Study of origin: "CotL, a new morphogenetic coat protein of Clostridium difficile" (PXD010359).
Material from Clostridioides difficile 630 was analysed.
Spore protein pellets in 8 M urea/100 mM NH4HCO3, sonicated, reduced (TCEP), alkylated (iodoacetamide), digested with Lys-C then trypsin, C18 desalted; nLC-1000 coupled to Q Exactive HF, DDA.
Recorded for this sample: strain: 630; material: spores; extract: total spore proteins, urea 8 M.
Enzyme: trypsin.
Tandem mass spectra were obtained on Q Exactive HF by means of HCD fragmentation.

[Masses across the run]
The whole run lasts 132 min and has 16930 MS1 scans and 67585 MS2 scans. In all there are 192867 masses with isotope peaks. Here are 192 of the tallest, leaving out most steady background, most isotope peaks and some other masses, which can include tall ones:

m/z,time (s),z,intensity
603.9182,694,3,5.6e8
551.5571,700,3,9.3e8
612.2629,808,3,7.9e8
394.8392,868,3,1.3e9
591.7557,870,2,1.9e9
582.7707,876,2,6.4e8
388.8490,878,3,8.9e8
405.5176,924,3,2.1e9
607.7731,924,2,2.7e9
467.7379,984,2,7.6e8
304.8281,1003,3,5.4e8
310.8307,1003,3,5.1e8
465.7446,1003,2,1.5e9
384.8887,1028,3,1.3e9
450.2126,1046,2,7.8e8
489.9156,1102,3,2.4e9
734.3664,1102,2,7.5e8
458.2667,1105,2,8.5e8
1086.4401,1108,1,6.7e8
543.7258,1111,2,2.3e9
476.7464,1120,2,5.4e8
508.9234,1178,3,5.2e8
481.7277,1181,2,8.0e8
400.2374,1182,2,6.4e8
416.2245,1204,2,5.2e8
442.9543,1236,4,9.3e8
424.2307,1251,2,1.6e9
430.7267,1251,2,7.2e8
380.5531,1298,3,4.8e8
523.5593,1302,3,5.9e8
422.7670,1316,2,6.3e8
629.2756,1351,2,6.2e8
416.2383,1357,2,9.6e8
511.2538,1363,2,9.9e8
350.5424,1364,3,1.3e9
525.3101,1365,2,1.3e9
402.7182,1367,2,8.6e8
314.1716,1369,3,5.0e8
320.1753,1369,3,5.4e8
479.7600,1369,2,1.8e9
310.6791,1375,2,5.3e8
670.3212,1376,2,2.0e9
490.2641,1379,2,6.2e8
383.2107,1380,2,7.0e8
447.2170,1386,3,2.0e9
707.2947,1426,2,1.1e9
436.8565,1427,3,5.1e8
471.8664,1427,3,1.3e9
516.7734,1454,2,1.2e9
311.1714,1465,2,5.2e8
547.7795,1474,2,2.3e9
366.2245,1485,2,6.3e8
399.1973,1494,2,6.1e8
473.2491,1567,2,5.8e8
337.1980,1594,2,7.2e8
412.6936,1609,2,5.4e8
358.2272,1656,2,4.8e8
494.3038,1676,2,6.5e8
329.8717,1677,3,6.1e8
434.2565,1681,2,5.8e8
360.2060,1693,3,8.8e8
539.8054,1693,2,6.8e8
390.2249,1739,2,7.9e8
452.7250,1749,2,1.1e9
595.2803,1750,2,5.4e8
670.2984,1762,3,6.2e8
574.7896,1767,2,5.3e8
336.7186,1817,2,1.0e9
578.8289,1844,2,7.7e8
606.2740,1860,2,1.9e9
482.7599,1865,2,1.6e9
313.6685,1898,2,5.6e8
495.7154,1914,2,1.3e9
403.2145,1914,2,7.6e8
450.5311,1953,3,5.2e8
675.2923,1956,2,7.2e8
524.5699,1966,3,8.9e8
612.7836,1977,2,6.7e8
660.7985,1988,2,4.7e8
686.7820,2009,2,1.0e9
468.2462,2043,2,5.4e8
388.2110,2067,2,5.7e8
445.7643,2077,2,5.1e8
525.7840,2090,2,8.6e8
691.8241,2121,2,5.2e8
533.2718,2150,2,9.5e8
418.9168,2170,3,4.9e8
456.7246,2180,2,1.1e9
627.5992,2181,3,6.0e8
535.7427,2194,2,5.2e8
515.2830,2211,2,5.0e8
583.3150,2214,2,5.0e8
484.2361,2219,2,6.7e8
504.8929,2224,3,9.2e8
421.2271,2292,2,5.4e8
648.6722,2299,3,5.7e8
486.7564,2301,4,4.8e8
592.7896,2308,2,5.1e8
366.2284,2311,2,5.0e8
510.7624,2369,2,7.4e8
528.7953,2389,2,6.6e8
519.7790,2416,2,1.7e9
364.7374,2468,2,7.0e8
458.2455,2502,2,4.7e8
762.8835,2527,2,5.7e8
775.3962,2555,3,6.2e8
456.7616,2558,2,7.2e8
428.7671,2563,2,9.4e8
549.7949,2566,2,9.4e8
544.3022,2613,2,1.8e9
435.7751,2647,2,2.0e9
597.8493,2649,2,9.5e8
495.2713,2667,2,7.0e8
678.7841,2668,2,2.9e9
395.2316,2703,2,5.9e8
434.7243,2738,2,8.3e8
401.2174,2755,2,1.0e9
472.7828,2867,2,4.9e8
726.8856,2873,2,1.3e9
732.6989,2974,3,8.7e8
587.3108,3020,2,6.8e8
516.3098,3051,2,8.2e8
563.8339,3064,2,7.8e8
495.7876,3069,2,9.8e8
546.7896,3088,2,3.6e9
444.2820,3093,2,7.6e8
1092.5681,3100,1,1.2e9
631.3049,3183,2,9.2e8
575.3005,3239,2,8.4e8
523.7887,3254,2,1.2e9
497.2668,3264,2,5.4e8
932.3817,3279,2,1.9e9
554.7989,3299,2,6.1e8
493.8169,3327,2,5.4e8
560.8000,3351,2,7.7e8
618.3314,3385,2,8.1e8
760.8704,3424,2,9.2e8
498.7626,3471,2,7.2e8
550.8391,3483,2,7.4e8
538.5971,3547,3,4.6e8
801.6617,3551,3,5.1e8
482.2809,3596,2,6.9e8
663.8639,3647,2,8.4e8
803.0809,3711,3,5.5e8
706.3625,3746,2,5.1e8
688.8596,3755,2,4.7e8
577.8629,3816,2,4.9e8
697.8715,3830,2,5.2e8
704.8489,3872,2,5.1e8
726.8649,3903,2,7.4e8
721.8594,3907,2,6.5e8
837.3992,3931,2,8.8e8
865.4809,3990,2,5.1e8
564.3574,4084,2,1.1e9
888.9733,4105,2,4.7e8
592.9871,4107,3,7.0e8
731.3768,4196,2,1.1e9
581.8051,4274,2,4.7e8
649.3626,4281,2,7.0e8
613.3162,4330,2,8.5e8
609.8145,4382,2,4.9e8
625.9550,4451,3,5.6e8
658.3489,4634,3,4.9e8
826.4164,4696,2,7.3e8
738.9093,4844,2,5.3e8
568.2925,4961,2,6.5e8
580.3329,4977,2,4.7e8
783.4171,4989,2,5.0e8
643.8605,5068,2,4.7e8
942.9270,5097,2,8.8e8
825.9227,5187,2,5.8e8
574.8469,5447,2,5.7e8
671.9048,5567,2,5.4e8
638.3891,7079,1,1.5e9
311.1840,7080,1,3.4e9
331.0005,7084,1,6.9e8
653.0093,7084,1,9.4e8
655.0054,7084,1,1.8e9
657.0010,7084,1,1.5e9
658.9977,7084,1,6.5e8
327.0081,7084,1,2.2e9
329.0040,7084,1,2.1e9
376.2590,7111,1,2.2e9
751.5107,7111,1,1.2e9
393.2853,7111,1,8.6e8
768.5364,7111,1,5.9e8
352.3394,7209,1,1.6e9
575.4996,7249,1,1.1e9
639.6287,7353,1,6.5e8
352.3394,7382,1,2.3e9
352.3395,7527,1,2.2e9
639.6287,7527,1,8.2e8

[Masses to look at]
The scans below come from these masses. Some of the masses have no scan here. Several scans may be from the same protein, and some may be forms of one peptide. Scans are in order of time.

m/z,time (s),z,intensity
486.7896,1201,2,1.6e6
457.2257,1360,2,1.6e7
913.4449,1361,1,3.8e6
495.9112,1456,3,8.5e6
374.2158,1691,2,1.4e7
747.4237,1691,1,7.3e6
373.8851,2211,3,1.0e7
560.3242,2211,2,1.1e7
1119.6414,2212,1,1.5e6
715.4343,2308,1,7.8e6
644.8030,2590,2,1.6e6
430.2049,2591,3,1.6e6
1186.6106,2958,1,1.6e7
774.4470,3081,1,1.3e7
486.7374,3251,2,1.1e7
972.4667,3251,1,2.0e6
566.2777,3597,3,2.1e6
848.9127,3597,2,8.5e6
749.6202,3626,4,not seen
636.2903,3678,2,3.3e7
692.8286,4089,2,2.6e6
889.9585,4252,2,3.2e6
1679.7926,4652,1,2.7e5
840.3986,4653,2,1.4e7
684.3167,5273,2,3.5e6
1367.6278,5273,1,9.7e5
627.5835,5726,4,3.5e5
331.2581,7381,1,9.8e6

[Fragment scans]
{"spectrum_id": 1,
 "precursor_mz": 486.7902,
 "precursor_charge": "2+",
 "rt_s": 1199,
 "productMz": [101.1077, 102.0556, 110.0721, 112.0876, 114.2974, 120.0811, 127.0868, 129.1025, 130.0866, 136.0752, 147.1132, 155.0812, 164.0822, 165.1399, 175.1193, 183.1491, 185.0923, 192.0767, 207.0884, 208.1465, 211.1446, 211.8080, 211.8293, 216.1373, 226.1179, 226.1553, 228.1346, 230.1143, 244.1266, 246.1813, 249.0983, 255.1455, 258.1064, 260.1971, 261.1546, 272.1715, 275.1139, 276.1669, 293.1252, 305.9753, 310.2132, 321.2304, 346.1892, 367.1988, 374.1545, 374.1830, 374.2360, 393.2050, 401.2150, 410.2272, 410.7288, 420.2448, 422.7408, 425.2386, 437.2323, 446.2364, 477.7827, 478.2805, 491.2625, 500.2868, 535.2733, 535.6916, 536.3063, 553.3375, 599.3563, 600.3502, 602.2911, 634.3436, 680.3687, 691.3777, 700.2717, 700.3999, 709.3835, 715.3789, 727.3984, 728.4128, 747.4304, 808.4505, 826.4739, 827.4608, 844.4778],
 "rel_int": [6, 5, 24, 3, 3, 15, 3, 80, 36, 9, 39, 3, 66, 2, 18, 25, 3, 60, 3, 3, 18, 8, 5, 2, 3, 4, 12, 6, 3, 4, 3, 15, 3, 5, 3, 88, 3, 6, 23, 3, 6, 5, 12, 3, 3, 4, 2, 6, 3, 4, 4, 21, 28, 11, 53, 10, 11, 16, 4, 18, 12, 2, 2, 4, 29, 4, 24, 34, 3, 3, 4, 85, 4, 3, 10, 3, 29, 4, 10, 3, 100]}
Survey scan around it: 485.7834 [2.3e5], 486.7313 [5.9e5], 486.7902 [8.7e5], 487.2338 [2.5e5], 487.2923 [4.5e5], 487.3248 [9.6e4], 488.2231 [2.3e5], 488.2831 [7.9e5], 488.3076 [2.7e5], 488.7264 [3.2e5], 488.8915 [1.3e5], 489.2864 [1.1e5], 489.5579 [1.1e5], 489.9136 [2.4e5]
Leading candidate: KPLVDSSVK
Certainty: secure, 99%
Source protein: Isoleucine--tRNA ligase (ileS, Q182V2)
Fragment assignments: 101.1077 is a1, 129.1025 is y1-H2O, 130.0866 is y1-NH3, 147.1132 is y1, 208.1465 is b2-H2O, 211.1446 is b4-NH3++, 226.1553 is b2, 246.1813 is y2, 310.2132 is internal PLV, 321.2304 is b3-H2O, 420.2448 is y4, 422.7408 is y8++, 425.2386 is internal PLVD, 477.7827 is p-H2O++, 478.2805 is p-NH3++, 535.2733 is y5, 536.3063 is b5-NH3, 553.3375 is b5, 634.3436 is y6, 709.3835 is b7-H2O, 727.3984 is b7, 747.4304 is y7, 808.4505 is b8-H2O, 826.4739 is b8, 827.4608 is y8-NH3, 844.4778 is y8

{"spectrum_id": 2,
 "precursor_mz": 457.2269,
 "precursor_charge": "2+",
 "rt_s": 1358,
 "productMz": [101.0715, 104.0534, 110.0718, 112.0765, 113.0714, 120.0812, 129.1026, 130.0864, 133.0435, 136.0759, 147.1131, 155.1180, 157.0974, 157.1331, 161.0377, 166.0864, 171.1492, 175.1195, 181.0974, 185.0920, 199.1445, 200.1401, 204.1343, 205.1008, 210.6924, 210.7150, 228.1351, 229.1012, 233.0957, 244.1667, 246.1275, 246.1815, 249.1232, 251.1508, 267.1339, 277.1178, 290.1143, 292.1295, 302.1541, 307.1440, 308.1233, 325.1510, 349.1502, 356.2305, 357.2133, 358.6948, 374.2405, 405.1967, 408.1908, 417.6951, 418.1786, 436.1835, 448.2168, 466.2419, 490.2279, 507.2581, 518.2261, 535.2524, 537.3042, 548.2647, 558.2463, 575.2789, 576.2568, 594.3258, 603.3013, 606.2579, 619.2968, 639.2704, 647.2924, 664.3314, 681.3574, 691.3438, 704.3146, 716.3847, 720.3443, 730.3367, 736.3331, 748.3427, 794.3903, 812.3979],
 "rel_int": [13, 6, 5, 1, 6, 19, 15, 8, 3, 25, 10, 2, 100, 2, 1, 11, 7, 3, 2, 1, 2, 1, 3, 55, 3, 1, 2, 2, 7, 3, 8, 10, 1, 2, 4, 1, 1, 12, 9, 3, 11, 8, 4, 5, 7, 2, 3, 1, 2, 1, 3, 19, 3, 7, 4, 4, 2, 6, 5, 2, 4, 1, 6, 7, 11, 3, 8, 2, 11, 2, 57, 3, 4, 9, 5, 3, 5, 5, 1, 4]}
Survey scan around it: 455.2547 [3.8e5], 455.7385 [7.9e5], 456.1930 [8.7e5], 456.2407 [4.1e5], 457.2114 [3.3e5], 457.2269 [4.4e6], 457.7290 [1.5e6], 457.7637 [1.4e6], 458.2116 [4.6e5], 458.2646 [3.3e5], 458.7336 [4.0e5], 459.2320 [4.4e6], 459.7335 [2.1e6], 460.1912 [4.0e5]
Leading candidate: TMSGYQVK
Certainty: secure, 99%
Source protein: Isoleucine--tRNA ligase (ileS, Q182V2)
Fragment assignments: 101.0715 is Q immonium, 104.0534 is M immonium, 129.1026 is y1-H2O, 130.0864 is y1-NH3, 136.0759 is Y immonium, 147.1131 is y1, 205.1008 is a2, 233.0957 is b2, 246.1815 is y2, 290.1143 is internal SGY-H2O, 292.1295 is a3, 308.1233 is internal SGY, 349.1502 is internal GYQ, 356.2305 is y3-H2O, 357.2133 is y3-NH3, 374.2405 is y3, 436.1835 is internal SGYQ, 448.2168 is p-H2O++, 537.3042 is y4, 594.3258 is y5, 664.3314 is y6-NH3, 681.3574 is y6, 794.3903 is y7-H2O, 812.3979 is y7

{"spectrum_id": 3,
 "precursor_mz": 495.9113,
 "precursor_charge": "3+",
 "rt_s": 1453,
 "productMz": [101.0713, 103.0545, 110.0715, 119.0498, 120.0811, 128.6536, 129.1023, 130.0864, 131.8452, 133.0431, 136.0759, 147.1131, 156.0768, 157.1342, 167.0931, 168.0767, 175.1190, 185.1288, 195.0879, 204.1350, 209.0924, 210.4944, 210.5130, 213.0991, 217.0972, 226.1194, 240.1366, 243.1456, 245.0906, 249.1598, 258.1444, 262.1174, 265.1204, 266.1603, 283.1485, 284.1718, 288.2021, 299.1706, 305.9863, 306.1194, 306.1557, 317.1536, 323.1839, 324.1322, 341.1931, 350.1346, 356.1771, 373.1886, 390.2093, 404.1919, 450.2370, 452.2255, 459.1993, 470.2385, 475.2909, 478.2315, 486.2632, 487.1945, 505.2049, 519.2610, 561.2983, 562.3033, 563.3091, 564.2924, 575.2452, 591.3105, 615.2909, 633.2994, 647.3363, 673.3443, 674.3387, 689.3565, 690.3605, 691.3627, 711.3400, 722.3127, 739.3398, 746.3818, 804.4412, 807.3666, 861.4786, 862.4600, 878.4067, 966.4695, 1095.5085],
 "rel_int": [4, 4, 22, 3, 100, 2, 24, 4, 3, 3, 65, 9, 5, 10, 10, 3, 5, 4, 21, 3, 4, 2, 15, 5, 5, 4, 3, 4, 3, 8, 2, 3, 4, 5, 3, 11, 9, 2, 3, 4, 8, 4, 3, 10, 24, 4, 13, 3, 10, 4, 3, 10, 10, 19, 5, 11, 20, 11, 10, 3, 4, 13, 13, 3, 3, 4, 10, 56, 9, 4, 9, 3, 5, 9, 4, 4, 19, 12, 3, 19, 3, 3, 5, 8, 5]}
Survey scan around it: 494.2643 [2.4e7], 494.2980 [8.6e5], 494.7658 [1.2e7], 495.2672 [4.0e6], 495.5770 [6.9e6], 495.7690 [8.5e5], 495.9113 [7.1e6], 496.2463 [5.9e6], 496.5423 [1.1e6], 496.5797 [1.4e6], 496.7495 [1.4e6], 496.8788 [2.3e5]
Leading candidate: FNKEGYIYEGHK picked at isotope +1
Certainty: secure, 99%
Source protein: Isoleucine--tRNA ligase (ileS, Q182V2)
Fragment assignments: 110.0715 is H immonium, 120.0811 is F immonium, 129.1023 is y1-H2O, 130.0864 is y1-NH3, 136.0759 is Y immonium, 147.1131 is y1, 167.0931 is internal GH-CO, 195.0879 is internal GH, 240.1366 is internal KE-H2O, 243.1456 is internal NK, 245.0906 is b2-NH3, 258.1444 is internal KE, 262.1174 is b2, 266.1603 is y2-H2O, 284.1718 is y2, 306.1194 is internal EGH-H2O, 317.1536 is y5++, 323.1839 is y3-H2O, 324.1322 is internal EGH, 341.1931 is y3, 350.1346 is internal EGY, 373.1886 is b3-NH3, 390.2093 is b3, 452.2255 is y4-H2O, 470.2385 is y4, 478.2315 is internal KEGY, 487.1945 is internal YEGH, 519.2610 is b4, 615.2909 is y5-H2O, 633.2994 is y5, 722.3127 is b6-NH3, 739.3398 is b6, 746.3818 is y6, 966.4695 is y8, 1095.5085 is y9

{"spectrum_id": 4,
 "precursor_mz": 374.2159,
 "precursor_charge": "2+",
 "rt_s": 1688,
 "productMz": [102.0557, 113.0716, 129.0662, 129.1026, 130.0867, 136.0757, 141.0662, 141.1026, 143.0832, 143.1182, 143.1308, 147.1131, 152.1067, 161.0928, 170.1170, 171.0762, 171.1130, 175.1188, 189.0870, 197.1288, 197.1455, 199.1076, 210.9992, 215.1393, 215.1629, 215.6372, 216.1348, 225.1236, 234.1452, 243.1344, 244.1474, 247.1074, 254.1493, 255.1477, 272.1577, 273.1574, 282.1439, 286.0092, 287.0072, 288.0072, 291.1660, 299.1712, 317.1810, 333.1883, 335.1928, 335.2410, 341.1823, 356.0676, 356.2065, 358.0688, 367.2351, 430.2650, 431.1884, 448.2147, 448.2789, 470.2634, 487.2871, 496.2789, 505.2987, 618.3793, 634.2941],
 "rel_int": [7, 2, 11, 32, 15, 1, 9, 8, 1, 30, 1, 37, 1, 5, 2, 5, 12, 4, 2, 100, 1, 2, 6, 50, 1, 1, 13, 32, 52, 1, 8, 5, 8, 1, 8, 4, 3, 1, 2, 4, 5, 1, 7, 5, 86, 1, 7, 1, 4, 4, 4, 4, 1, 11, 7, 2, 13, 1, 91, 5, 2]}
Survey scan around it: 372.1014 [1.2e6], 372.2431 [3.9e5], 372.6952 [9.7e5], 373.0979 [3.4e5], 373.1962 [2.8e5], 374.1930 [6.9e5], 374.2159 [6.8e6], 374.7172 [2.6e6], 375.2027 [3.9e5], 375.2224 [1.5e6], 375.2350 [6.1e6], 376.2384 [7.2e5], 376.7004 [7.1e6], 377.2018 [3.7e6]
Leading candidate: ELGLTSK
Certainty: secure, 99%
Source protein: Isoleucine--tRNA ligase (ileS, Q182V2)
Fragment assignments: 102.0557 is a1, 129.1026 is y1-H2O, 130.0867 is y1-NH3, 143.1182 is internal LG-CO, 147.1131 is y1, 161.0928 is internal TS-CO, 171.0762 is internal TS-H2O, 171.1130 is internal LG, 189.0870 is internal TS, 215.1393 is a2, 215.6372 is y4-H2O++, 216.1348 is y2-H2O, 225.1236 is b2-H2O, 234.1452 is y2, 243.1344 is b2, 244.1474 is y5-H2O++, 272.1577 is a3, 282.1439 is b3-H2O, 317.1810 is y3-H2O, 335.1928 is y3, 430.2650 is y4-H2O, 448.2789 is y4, 487.2871 is y5-H2O, 496.2789 is b5-H2O, 505.2987 is y5, 618.3793 is y6

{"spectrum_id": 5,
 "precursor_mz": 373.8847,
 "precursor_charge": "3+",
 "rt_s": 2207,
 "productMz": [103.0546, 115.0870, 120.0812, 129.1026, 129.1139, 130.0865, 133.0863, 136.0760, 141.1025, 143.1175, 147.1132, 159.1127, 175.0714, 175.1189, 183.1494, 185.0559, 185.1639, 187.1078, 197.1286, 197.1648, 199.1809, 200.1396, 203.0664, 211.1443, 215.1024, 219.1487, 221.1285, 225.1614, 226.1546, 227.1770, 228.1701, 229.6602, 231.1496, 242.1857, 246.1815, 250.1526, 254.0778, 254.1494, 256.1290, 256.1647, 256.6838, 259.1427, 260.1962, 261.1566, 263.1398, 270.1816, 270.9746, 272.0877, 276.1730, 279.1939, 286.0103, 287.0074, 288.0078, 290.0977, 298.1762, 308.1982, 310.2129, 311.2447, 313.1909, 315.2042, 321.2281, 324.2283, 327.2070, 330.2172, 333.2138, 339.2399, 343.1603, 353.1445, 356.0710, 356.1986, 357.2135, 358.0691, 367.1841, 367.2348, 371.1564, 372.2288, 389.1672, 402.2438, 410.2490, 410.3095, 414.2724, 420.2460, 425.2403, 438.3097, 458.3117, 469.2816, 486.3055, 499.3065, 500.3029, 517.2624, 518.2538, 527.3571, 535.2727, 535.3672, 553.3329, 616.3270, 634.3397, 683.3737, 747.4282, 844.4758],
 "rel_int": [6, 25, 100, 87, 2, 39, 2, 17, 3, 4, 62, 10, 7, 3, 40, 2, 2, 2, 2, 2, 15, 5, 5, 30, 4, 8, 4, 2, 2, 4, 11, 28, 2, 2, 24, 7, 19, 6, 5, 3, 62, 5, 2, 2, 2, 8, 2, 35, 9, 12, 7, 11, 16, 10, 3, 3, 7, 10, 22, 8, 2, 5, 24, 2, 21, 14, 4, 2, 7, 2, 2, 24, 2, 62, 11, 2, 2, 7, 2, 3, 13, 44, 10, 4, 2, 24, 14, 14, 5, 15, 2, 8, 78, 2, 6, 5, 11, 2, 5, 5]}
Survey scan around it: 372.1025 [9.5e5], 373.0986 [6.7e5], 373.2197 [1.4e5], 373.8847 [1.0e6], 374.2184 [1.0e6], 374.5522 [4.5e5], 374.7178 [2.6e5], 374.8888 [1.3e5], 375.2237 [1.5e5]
Compared with scan 1, the neutral mass is about 147.07 Da heavier. The peaks in common include that scan's y1, y2, y4, y5, y6, y7 and y8.
Leading candidate: FKPLVDSSVK
Certainty: secure, 99%
Source protein: Isoleucine--tRNA ligase (ileS, Q182V2)
Fragment assignments: 120.0812 is F immonium, 129.1026 is y1-H2O, 130.0865 is y1-NH3, 147.1132 is y1, 228.1701 is y2-H2O, 246.1815 is y2, 259.1427 is b2-NH3, 272.0877 is internal DSS-H2O, 276.1730 is b2, 290.0977 is internal DSS, 310.2129 is internal PLV, 315.2042 is y3-H2O, 333.2138 is y3, 339.2399 is internal KPL, 356.1986 is b3-NH3, 389.1672 is internal VDSS, 420.2460 is y4, 425.2403 is internal PLVD, 438.3097 is internal KPLV, 458.3117 is a4, 469.2816 is b4-NH3, 486.3055 is b4, 517.2624 is y5-H2O, 518.2538 is y5-NH3, 535.2727 is y5, 616.3270 is y6-H2O, 634.3397 is y6, 683.3737 is b6-NH3, 747.4282 is y7, 844.4758 is y8

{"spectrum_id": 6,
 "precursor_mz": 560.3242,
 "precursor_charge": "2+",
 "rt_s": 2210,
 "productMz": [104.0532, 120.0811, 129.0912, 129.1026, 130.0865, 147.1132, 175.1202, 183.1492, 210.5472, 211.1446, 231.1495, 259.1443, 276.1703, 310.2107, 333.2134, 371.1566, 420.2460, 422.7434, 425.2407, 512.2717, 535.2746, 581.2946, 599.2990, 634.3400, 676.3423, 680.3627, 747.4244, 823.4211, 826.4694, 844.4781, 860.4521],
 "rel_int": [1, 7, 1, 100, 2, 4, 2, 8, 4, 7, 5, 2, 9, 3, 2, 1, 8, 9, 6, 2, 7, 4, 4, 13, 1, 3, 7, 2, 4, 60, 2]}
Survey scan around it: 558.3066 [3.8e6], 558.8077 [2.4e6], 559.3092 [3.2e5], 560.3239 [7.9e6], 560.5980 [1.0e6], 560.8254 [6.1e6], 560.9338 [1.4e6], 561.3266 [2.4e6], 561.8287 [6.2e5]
Same neutral mass as scan 5, in a different charge state and at about the same time. Recurring here: scan 5's b2, y1, y3, y4, y5, y6, y7 and y8.
Leading candidate: FKPLVDSSVK
Certainty: secure, 99%
Source protein: Isoleucine--tRNA ligase (ileS, Q182V2)
Fragment assignments: 120.0811 is F immonium, 129.1026 is y1-H2O, 130.0865 is y1-NH3, 147.1132 is y1, 183.1492 is internal PL-CO, 211.1446 is internal PL, 259.1443 is b2-NH3, 276.1703 is b2, 310.2107 is internal PLV, 333.2134 is y3, 420.2460 is y4, 422.7434 is y8++, 425.2407 is internal PLVD, 512.2717 is internal PLVDS, 535.2746 is y5, 634.3400 is y6, 747.4244 is y7, 826.4694 is y8-H2O, 844.4781 is y8

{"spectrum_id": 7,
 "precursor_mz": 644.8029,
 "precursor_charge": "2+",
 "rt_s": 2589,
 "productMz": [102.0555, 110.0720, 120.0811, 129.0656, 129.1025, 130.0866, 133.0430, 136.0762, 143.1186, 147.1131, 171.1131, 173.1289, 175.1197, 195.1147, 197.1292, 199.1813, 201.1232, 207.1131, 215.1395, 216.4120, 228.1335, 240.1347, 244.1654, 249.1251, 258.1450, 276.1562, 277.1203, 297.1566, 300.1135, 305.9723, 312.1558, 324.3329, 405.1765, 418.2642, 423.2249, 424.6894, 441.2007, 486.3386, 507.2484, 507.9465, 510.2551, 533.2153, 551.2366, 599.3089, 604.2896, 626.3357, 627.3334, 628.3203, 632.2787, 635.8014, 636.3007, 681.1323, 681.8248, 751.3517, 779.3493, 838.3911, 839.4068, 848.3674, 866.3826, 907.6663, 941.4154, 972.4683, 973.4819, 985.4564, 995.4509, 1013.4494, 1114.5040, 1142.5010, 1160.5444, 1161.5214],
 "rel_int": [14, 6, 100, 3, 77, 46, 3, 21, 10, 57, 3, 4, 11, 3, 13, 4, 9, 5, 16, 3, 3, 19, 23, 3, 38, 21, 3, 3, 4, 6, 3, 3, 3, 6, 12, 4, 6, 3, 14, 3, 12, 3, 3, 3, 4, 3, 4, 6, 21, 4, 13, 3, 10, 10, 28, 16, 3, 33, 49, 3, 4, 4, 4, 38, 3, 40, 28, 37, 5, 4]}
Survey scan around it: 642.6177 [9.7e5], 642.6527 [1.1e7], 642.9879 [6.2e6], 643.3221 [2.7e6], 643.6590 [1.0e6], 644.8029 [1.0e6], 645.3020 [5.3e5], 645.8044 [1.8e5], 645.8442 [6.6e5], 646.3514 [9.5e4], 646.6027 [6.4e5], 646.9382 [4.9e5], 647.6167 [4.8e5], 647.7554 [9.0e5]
Leading candidate: C(cam)RESVFSFEK
Certainty: secure, 99%
Source protein: Isoleucine--tRNA ligase (ileS, Q182V2)
Fragment assignments: 102.0555 is E immonium, 120.0811 is F immonium, 129.1025 is y1-H2O, 130.0866 is y1-NH3, 133.0430 is a1, 147.1131 is y1, 249.1251 is internal FE-CO, 258.1450 is y2-H2O, 276.1562 is y2, 277.1203 is internal FE, 300.1135 is b2-NH3, 423.2249 is y3, 424.6894 is b7-H2O++, 510.2551 is y4, 533.2153 is b4, 604.2896 is a5, 632.2787 is b5, 635.8014 is p-H2O++, 751.3517 is a6, 779.3493 is b6, 838.3911 is a7, 848.3674 is b7-H2O, 866.3826 is b7, 972.4683 is y8, 985.4564 is a8, 995.4509 is b8-H2O, 1013.4494 is b8, 1114.5040 is a9, 1142.5010 is b9

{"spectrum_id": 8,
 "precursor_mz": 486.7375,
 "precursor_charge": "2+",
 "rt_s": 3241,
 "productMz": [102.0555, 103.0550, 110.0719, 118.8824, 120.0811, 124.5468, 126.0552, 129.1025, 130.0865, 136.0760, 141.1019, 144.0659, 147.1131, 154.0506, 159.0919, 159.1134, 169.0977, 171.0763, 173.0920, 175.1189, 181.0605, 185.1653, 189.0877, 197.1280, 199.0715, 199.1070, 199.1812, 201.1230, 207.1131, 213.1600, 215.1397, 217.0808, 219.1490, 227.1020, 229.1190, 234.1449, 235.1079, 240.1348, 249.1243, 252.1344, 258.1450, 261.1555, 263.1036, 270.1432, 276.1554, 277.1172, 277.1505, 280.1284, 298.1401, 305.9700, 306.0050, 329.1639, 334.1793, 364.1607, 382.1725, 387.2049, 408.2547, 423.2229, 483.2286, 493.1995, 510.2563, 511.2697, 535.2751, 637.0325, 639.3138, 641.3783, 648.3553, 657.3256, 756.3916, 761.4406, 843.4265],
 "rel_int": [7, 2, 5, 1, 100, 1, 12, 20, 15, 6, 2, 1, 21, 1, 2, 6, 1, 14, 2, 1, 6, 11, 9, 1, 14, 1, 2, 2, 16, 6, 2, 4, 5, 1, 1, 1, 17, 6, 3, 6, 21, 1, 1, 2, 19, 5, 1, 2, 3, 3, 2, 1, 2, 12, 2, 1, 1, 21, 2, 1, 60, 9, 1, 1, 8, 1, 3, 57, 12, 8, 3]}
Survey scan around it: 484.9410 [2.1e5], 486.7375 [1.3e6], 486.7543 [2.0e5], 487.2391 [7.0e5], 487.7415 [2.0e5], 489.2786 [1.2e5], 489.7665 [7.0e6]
Relative to scan 7, this peptide measures about 316.13 Da lighter. Recurring here: that scan's y1, y2, y3 and y4. Moved by the same mass: scan 7's b4 to 217.0808 (b2 here).
Leading candidate: ESVFSFEK
Certainty: secure, 99%
Source protein: Isoleucine--tRNA ligase (ileS, Q182V2)
Fragment assignments: 102.0555 is a1, 120.0811 is F immonium, 129.1025 is y1-H2O, 130.0865 is y1-NH3, 147.1131 is y1, 189.0877 is a2, 199.0715 is b2-H2O, 207.1131 is internal FS-CO, 217.0808 is b2, 235.1079 is internal FS, 249.1243 is internal FE-CO, 258.1450 is y2-H2O, 276.1554 is y2, 277.1172 is internal FE, 298.1401 is b3-H2O, 329.1639 is y5++, 423.2229 is y3, 510.2563 is y4, 639.3138 is y5-H2O, 657.3256 is y5, 756.3916 is y6, 843.4265 is y7

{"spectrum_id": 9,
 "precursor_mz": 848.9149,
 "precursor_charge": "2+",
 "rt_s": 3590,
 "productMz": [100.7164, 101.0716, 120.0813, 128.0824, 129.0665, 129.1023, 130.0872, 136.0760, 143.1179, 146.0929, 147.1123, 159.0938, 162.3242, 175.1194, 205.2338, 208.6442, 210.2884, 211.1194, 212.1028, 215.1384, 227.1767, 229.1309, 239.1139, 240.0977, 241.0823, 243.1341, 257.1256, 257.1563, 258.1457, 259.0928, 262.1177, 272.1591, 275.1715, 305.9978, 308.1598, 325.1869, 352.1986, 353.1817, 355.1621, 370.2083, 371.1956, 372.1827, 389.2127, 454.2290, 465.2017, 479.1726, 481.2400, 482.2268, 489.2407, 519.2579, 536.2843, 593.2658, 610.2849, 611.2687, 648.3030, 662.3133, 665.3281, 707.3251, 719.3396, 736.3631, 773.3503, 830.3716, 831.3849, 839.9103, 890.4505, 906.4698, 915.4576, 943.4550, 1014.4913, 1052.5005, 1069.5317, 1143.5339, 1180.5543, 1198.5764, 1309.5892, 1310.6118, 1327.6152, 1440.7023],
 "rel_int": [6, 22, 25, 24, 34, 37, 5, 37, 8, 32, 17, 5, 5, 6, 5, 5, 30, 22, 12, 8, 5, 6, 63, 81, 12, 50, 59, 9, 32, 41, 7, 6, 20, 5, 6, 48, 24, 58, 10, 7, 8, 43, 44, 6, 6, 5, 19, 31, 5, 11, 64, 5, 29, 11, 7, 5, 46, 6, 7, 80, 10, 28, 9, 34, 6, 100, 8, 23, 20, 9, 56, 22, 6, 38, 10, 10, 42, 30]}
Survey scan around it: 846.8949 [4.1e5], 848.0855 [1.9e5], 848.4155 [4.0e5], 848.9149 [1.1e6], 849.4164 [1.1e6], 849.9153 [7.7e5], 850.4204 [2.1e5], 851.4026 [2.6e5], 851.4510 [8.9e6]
Leading candidate: QQIEEYGIAEFNQK
Certainty: secure, 99%
Source protein: Isoleucine--tRNA ligase (ileS, Q182V2)
Fragment assignments: 101.0716 is a1, 120.0813 is F immonium, 129.1023 is y1-H2O, 130.0872 is y1-NH3, 136.0760 is Y immonium, 147.1123 is y1, 215.1384 is internal IE-CO, 229.1309 is a2, 239.1139 is b2-H2O, 240.0977 is b2-NH3, 241.0823 is internal EE-H2O, 243.1341 is internal IE, 257.1256 is b2, 258.1457 is y2-NH3, 259.0928 is internal EE, 262.1177 is internal FN, 275.1715 is y2, 352.1986 is b3-H2O, 353.1817 is b3-NH3, 370.2083 is b3, 371.1956 is internal QIE, 389.2127 is y3, 481.2400 is b4-H2O, 482.2268 is b4-NH3, 519.2579 is y4-NH3, 536.2843 is y4, 610.2849 is b5-H2O, 611.2687 is b5-NH3, 648.3030 is y5-NH3, 665.3281 is y5, 719.3396 is y6-NH3, 736.3631 is y6, 773.3503 is b6-H2O, 830.3716 is b7-H2O, 839.9103 is p-H2O++, 906.4698 is y8, 943.4550 is b8-H2O, 1014.4913 is b9-H2O, 1052.5005 is y9-NH3, 1069.5317 is y9, 1143.5339 is b10-H2O, 1180.5543 is y10-H2O, 1198.5764 is y10, 1327.6152 is y11, 1440.7023 is y12

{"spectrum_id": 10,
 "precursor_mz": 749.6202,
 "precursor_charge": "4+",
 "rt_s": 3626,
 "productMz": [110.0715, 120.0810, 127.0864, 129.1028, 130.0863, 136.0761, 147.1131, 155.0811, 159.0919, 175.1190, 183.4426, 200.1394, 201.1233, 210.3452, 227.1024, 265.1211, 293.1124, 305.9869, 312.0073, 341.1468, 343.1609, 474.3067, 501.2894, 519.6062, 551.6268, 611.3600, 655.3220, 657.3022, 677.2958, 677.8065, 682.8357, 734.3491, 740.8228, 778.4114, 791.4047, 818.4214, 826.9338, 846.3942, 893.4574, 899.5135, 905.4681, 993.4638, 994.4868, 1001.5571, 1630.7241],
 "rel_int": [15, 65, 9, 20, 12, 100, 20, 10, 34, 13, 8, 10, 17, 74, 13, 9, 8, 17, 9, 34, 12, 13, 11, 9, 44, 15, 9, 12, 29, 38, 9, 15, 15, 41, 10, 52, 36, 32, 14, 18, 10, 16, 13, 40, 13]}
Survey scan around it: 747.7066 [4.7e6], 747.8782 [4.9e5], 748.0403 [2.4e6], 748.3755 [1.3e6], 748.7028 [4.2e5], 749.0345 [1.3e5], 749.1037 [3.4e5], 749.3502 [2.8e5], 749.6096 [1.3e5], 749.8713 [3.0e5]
Leading candidate: GKDDPSFVFYEGPPTANGNPGVHHVLSR picked at isotope +1
Certainty: probable, 90%
Source protein: Isoleucine--tRNA ligase (ileS, Q182V2)
Fragment assignments: 110.0715 is H immonium, 120.0810 is F immonium, 127.0864 is internal GP-CO, 136.0761 is Y immonium, 155.0811 is internal GP, 175.1190 is y1, 201.1233 is internal LS, 293.1124 is internal YE, 474.3067 is y4, 501.2894 is y9++, 551.6268 is y16+++, 611.3600 is y5, 778.4114 is y15++, 818.4214 is y16-NH3++, 826.9338 is y16++, 846.3942 is b8, 993.4638 is b9, 1001.5571 is y9

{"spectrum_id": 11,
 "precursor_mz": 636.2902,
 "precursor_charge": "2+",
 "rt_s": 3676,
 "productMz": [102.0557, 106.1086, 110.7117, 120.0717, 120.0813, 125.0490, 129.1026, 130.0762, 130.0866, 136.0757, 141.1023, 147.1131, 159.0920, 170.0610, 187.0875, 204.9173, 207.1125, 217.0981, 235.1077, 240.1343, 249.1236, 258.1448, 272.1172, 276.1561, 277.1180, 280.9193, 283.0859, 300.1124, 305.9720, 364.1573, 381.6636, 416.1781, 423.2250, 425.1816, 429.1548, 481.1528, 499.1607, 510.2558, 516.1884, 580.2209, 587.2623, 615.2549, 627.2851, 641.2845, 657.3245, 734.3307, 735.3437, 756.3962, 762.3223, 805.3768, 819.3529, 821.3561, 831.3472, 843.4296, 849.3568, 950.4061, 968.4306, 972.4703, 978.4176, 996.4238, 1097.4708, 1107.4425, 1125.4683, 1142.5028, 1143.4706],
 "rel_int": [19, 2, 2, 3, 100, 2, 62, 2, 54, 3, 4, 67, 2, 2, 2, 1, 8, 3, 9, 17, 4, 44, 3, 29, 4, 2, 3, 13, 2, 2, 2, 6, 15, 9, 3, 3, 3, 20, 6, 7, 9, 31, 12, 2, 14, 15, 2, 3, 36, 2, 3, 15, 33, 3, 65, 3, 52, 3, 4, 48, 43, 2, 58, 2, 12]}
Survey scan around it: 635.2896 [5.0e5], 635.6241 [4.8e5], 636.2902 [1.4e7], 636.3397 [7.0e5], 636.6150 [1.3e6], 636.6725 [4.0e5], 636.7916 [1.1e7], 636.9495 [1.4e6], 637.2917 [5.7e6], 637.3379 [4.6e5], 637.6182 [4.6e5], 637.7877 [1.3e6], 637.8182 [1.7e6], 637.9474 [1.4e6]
Relative to scan 7, this peptide measures about 17.03 Da lighter. Recurring here: scan 7's y1, y2, y3, y4 and y8. Shifted by that mass: that scan's b4 to 516.1884, b5 to 615.2549, b6 to 762.3223, b7 to 849.3568, b8 to 996.4238.
Leading candidate: C(pyrocam)RESVFSFEK
Certainty: favoured, 75%
Source protein: Isoleucine--tRNA ligase (ileS, Q182V2), if the peptide is right
Fragment assignments: 102.0557 is E immonium, 120.0813 is F immonium, 129.1026 is y1-H2O, 130.0866 is y1-NH3, 147.1131 is y1, 207.1125 is internal FS-CO, 217.0981 is internal FS-H2O, 235.1077 is internal FS, 249.1236 is internal FE-CO, 258.1448 is y2-H2O, 272.1172 is a2, 276.1561 is y2, 277.1180 is internal FE, 283.0859 is b2-NH3, 300.1124 is b2, 381.6636 is b6++, 416.1781 is b7-H2O++, 423.2250 is y3, 425.1816 is b7++, 429.1548 is b3, 499.1607 is b4-NH3, 510.2558 is y4, 516.1884 is b4, 587.2623 is a5, 615.2549 is b5, 627.2851 is p-H2O++, 657.3245 is y5, 734.3307 is a6, 756.3962 is y6, 762.3223 is b6, 821.3561 is a7, 831.3472 is b7-H2O, 843.4296 is y7, 849.3568 is b7, 968.4306 is a8, 972.4703 is y8, 978.4176 is b8-H2O, 996.4238 is b8, 1097.4708 is a9, 1125.4683 is b9

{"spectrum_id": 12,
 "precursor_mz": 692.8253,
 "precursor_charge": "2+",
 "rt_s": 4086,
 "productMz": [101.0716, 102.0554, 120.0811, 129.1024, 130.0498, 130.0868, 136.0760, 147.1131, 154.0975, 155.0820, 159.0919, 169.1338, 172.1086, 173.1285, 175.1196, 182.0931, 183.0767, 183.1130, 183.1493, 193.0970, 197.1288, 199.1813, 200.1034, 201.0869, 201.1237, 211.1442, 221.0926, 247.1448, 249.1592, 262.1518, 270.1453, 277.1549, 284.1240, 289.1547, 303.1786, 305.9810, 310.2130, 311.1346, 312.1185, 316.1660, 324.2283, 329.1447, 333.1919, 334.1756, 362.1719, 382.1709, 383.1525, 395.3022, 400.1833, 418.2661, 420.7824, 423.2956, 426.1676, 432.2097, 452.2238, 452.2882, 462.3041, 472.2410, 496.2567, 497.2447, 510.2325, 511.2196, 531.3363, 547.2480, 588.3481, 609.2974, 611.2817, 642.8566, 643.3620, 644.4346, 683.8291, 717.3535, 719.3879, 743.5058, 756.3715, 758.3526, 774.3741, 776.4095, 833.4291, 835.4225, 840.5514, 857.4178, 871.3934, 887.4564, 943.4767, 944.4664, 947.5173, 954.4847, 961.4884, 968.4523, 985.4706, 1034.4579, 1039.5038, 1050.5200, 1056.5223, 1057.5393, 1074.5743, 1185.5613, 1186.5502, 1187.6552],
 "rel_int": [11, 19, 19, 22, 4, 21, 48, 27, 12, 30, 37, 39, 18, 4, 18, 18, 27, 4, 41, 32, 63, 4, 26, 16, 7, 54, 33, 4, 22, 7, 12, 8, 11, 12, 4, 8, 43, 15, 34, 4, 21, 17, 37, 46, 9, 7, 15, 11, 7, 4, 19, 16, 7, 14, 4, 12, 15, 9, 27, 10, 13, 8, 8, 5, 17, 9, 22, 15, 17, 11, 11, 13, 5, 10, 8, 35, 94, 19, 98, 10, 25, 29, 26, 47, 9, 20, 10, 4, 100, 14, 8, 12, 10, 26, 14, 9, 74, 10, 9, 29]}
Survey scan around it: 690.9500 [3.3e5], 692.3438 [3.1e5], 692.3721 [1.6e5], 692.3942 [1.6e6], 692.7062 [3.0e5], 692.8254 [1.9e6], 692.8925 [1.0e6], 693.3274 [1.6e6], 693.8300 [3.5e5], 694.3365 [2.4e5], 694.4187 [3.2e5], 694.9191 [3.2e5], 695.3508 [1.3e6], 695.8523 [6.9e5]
Leading candidate: QAEAQVFDYWK
Certainty: probable, 90%
Source protein: Isoleucine--tRNA ligase (ileS, Q182V2)
Fragment assignments: 101.0716 is a1, 102.0554 is E immonium, 120.0811 is F immonium, 129.1024 is y1-H2O, 130.0868 is y1-NH3, 136.0760 is Y immonium, 147.1131 is y1, 159.0919 is W immonium, 172.1086 is a2, 182.0931 is b2-H2O, 183.0767 is b2-NH3, 200.1034 is b2, 311.1346 is b3-H2O, 312.1185 is b3-NH3, 316.1660 is y2-NH3, 329.1447 is b3, 333.1919 is y2, 362.1719 is internal VFD, 382.1709 is b4-H2O, 383.1525 is b4-NH3, 400.1833 is b4, 426.1676 is internal FDY, 496.2567 is y3, 510.2325 is b5-H2O, 511.2196 is b5-NH3, 609.2974 is b6-H2O, 611.2817 is y4, 683.8291 is p-H2O++, 756.3715 is b7-H2O, 758.3526 is y5, 774.3741 is b7, 857.4178 is y6, 871.3934 is b8-H2O, 968.4523 is y7-NH3, 985.4706 is y7, 1034.4579 is b9-H2O, 1039.5038 is y8-NH3, 1056.5223 is y8, 1185.5613 is y9
Probable co-eluting peptide: VPIIQGGMGVGISR (2+, m/z 692.39): 175.1196 is y1, 197.1288 is b2, 262.1518 is y2, 310.2130 is b3, 423.2956 is b4, 588.3481 is y6, 719.3879 is y7, 776.4095 is y8, 833.4291 is y9, 961.4884 is y10, 1074.5743 is y11, 1187.6552 is y12

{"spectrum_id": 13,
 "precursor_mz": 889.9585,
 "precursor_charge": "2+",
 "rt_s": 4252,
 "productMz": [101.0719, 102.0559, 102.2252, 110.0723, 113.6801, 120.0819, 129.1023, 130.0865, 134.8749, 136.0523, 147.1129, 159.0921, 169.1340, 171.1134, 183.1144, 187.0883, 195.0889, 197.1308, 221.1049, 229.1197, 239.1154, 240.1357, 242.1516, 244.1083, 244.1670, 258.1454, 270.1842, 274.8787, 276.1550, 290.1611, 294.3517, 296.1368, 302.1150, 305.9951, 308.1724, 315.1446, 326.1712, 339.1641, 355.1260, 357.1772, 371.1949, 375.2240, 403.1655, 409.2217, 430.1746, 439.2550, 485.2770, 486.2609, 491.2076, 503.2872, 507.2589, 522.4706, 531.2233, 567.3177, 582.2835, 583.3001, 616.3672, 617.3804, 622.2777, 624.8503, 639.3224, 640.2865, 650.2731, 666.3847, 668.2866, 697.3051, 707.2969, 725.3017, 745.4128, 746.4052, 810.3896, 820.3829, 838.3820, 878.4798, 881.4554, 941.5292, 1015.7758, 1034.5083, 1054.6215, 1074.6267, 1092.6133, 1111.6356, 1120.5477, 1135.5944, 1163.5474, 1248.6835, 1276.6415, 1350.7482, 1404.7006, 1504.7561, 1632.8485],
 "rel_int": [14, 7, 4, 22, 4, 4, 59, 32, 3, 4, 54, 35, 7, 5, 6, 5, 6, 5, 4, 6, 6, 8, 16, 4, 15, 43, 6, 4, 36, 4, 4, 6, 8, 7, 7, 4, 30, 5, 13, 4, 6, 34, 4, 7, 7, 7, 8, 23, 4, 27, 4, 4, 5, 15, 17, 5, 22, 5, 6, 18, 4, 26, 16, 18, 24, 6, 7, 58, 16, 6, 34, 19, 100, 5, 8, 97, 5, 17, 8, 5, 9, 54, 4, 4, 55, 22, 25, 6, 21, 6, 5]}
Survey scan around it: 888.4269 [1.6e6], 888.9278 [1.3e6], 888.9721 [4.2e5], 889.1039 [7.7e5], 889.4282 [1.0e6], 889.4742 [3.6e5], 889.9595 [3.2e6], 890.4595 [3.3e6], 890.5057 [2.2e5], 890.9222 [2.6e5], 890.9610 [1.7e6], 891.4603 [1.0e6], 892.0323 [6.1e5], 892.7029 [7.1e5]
Leading candidate: AGWDTHGLPVEIQVEK
Certainty: secure, 99%
Source protein: Isoleucine--tRNA ligase (ileS, Q182V2)
Fragment assignments: 101.0719 is a2, 102.0559 is E immonium, 110.0723 is H immonium, 129.1023 is y1-H2O, 130.0865 is y1-NH3, 147.1129 is y1, 159.0921 is W immonium, 169.1340 is internal PV-CO, 171.1134 is internal GL, 195.0889 is internal HG, 197.1308 is internal PV, 221.1049 is internal TH-H2O, 229.1197 is internal VE, 239.1154 is internal TH, 242.1516 is internal IQ, 244.1083 is internal GW, 258.1454 is y2-H2O, 276.1550 is y2, 296.1368 is internal THG, 302.1150 is internal WD, 308.1724 is internal HGL, 315.1446 is b3, 326.1712 is internal PVE, 339.1641 is internal QVE-H2O, 357.1772 is internal QVE, 371.1949 is internal EIQ, 375.2240 is y3, 409.2217 is internal THGL, 430.1746 is b4, 439.2550 is internal LPVE, 485.2770 is y4-H2O, 486.2609 is y4-NH3, 503.2872 is y4, 531.2233 is b5, 567.3177 is internal PVEIQ, 582.2835 is b11++, 616.3672 is y5, 624.8503 is y11++, 640.2865 is a6, 650.2731 is b6-H2O, 666.3847 is internal PVEIQV, 668.2866 is b6, 697.3051 is a7, 707.2969 is b7-H2O, 725.3017 is b7, 745.4128 is y6, 810.3896 is a8, 820.3829 is b8-H2O, 838.3820 is b8, 881.4554 is p-NH3++, 941.5292 is y8, 1034.5083 is b10, 1054.6215 is y9, 1111.6356 is y10, 1163.5474 is b11, 1248.6835 is y11, 1276.6415 is b12, 1404.7006 is b13, 1632.8485 is y14-H2O

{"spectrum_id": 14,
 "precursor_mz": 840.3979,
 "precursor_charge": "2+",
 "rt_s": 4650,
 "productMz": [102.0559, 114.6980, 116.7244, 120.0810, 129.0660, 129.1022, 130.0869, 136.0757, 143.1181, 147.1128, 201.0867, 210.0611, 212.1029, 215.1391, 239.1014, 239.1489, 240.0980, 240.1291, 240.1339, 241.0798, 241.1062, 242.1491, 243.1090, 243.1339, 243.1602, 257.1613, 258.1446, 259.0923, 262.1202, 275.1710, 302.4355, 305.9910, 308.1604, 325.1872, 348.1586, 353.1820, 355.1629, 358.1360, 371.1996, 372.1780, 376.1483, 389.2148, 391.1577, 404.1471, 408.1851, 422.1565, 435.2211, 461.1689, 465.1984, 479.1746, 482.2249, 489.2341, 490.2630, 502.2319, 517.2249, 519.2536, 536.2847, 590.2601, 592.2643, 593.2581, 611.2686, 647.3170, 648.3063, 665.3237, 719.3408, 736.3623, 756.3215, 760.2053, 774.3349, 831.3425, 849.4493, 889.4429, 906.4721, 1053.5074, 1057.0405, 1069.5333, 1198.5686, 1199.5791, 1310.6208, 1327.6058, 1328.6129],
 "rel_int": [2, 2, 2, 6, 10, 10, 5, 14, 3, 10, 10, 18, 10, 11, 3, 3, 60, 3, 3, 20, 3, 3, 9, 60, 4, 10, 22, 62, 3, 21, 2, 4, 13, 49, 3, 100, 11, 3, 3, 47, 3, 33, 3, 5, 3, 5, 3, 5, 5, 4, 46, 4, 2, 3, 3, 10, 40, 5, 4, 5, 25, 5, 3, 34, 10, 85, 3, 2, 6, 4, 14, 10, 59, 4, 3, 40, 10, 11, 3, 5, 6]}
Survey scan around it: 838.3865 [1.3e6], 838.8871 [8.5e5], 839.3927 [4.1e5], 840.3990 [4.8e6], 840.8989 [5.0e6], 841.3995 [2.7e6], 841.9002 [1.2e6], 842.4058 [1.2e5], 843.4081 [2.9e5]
Against scan 9, the neutral mass is about 17.03 Da lighter. Recurring here: scan 9's y3, y4, y5, y6, y8, y9, y10 and y11. Shifted by that mass: scan 9's b2 to 240.0980, b3 to 353.1820.
Leading candidate: (pyro)-QQIEEYGIAEFNQK
Certainty: secure, 99%
Source protein: Isoleucine--tRNA ligase (ileS, Q182V2)
Fragment assignments: 102.0559 is E immonium, 120.0810 is F immonium, 129.1022 is y1-H2O, 130.0869 is y1-NH3, 136.0757 is Y immonium, 147.1128 is y1, 201.0867 is internal AE, 212.1029 is a2, 215.1391 is internal IE-CO, 240.0980 is b2, 241.0798 is internal EE-H2O, 242.1491 is internal QI, 243.1090 is internal NQ, 243.1339 is internal IE, 257.1613 is y2-H2O, 258.1446 is y2-NH3, 259.0923 is internal EE, 262.1202 is internal FN, 275.1710 is y2, 325.1872 is a3, 348.1586 is internal AEF, 353.1820 is b3, 372.1780 is internal IEE, 389.2148 is y3, 404.1471 is internal EEY-H2O, 422.1565 is internal EEY, 465.1984 is b4-NH3, 479.1746 is internal EEYG, 482.2249 is b4, 519.2536 is y4-NH3, 536.2847 is y4, 593.2581 is b5-H2O, 611.2686 is b5, 647.3170 is y5-H2O, 648.3063 is y5-NH3, 665.3237 is y5, 719.3408 is y6-NH3, 736.3623 is y6, 756.3215 is b6-H2O, 774.3349 is b6, 831.3425 is b7, 849.4493 is y7, 889.4429 is y8-NH3, 906.4721 is y8, 1069.5333 is y9, 1198.5686 is y10, 1199.5791 is y10 isotope, 1327.6058 is y11, 1328.6129 is y11 isotope

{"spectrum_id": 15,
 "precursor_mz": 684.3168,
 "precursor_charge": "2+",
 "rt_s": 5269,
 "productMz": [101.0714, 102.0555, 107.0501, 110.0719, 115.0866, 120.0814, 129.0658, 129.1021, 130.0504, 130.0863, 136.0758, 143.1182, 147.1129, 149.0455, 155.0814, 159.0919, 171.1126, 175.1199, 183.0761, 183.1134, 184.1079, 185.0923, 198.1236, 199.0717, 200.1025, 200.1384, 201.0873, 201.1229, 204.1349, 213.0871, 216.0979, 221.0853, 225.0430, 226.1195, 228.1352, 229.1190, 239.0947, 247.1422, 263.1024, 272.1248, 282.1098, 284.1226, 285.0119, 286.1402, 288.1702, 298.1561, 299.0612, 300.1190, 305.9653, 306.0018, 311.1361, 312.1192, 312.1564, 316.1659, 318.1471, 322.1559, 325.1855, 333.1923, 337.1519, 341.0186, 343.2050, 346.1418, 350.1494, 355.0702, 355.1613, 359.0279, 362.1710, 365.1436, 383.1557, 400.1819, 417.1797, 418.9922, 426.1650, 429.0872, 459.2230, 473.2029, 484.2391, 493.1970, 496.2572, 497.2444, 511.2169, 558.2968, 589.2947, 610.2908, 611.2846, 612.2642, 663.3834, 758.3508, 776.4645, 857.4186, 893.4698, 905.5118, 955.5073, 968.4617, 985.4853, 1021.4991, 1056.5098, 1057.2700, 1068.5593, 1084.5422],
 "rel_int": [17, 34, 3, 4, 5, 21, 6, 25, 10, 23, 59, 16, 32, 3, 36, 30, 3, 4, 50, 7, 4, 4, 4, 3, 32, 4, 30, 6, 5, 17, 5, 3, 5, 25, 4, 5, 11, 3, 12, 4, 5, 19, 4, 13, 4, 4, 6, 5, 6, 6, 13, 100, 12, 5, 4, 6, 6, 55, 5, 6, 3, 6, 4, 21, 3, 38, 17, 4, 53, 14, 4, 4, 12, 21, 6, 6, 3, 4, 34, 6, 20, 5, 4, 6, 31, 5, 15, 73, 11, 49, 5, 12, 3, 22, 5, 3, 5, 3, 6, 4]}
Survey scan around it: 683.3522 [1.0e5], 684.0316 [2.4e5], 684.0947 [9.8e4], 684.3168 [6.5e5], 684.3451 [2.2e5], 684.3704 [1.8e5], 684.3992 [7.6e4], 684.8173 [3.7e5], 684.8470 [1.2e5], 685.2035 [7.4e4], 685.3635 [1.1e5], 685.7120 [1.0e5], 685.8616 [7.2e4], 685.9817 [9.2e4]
Against scan 12, the neutral mass is about 17.02 Da lighter. The peaks in common include that scan's y1, y2, y3, y4, y5, y6, y7 and y8. Shifted by that mass: that scan's b3 to 312.1192, b4 to 383.1557.
Leading candidate: (pyro)-QAEAQVFDYWK
Certainty: secure, 99%
Source protein: Isoleucine--tRNA ligase (ileS, Q182V2)
Fragment assignments: 101.0714 is Q immonium, 102.0555 is E immonium, 120.0814 is F immonium, 129.1021 is y1-H2O, 130.0863 is y1-NH3, 136.0758 is Y immonium, 147.1129 is y1, 155.0814 is a2, 159.0919 is W immonium, 183.0761 is b2, 200.1025 is internal AQ, 200.1384 is internal QV-CO, 201.0873 is internal AE, 228.1352 is internal QV, 247.1422 is internal VF, 263.1024 is internal FD, 272.1248 is internal AEA, 284.1226 is a3, 312.1192 is b3, 316.1659 is y2-NH3, 322.1559 is internal YW-CO, 333.1923 is y2, 350.1494 is internal YW, 355.1613 is a4, 362.1710 is internal VFD, 365.1436 is b4-H2O, 383.1557 is b4, 400.1819 is internal AEAQ, 426.1650 is internal FDY, 484.2391 is y7-H2O++, 493.1970 is b5-H2O, 496.2572 is y3, 511.2169 is b5, 610.2908 is b6, 611.2846 is y4, 758.3508 is y5, 857.4186 is y6, 968.4617 is y7-NH3, 985.4853 is y7, 1056.5098 is y8

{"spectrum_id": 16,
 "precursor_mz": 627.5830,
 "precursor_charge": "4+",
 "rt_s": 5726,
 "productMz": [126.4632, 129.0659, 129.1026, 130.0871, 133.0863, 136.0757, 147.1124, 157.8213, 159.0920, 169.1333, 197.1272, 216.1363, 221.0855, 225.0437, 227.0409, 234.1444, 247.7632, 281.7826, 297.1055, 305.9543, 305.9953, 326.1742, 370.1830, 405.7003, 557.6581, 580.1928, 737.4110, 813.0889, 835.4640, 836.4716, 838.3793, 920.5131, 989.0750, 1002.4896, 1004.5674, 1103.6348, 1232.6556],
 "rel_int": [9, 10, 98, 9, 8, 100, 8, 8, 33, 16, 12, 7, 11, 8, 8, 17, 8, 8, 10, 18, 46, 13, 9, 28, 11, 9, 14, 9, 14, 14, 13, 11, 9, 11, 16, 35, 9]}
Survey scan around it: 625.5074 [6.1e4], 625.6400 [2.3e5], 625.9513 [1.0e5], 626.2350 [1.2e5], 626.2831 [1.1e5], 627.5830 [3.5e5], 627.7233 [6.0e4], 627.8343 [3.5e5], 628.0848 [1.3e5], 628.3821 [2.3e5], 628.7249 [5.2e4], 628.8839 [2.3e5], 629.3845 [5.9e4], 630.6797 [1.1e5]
Relative to scan 13, the neutral mass is about 728.40 Da heavier. Recurring here: that scan's b8 and y1. Moved by the same mass: scan 13's y2 to 1004.5674 (y9 here), y3 to 1103.6348 (y10 here).
Leading candidate: AGWDTHGLPVEIQVEKELGLTSK
Certainty: probable, 90%
Source protein: Isoleucine--tRNA ligase (ileS, Q182V2)
Fragment assignments: 129.0659 is b2, 129.1026 is y1-H2O, 130.0871 is y1-NH3, 147.1124 is y1, 159.0920 is y3-H2O++, 216.1363 is y2-H2O, 234.1444 is y2, 737.4110 is y13++, 835.4640 is y15++, 838.3793 is b8, 920.5131 is y17++, 1004.5674 is y9, 1103.6348 is y10

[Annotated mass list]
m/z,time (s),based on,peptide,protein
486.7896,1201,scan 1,KPLVDSSVK,ileS
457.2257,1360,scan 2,TMSGYQVK,ileS
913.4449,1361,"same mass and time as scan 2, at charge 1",TMSGYQVK,ileS
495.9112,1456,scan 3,FNKEGYIYEGHK picked at isotope +1,ileS
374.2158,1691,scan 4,ELGLTSK,ileS
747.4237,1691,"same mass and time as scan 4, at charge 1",ELGLTSK,ileS
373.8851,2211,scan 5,FKPLVDSSVK,ileS
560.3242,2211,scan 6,FKPLVDSSVK,ileS
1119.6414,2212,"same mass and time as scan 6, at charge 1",FKPLVDSSVK,ileS
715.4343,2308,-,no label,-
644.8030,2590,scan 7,C(cam)RESVFSFEK,ileS
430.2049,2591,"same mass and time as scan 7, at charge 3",C(cam)RESVFSFEK,ileS
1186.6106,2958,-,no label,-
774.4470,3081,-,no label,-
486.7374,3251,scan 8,ESVFSFEK,ileS
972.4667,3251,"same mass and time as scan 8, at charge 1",ESVFSFEK,ileS
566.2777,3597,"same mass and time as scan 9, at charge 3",QQIEEYGIAEFNQK,ileS
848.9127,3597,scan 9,QQIEEYGIAEFNQK,ileS
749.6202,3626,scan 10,GKDDPSFVFYEGPPTANGNPGVHHVLSR picked at isotope +1,ileS
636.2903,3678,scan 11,C(pyrocam)RESVFSFEK (uncertain),"ileS, if the peptide is right"
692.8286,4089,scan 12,QAEAQVFDYWK,ileS
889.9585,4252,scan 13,AGWDTHGLPVEIQVEK,ileS
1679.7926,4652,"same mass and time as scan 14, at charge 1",(pyro)-QQIEEYGIAEFNQK,ileS
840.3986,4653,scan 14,(pyro)-QQIEEYGIAEFNQK,ileS
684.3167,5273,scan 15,(pyro)-QAEAQVFDYWK,ileS
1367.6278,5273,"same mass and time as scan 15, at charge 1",(pyro)-QAEAQVFDYWK,ileS
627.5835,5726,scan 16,AGWDTHGLPVEIQVEKELGLTSK,ileS
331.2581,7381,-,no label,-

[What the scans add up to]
- Scans 1, 2, 3, 4, 5, 6, 7, 8, 9, 10, 12, 13, 14, 15 and 16: 12 peptides of Isoleucine--tRNA ligase (ileS, Q182V2). These scans cover residues 4-24, 36-63, 74-81, 84-130 and 167-178 of its 1035 residues. Scan 11 may belong here too.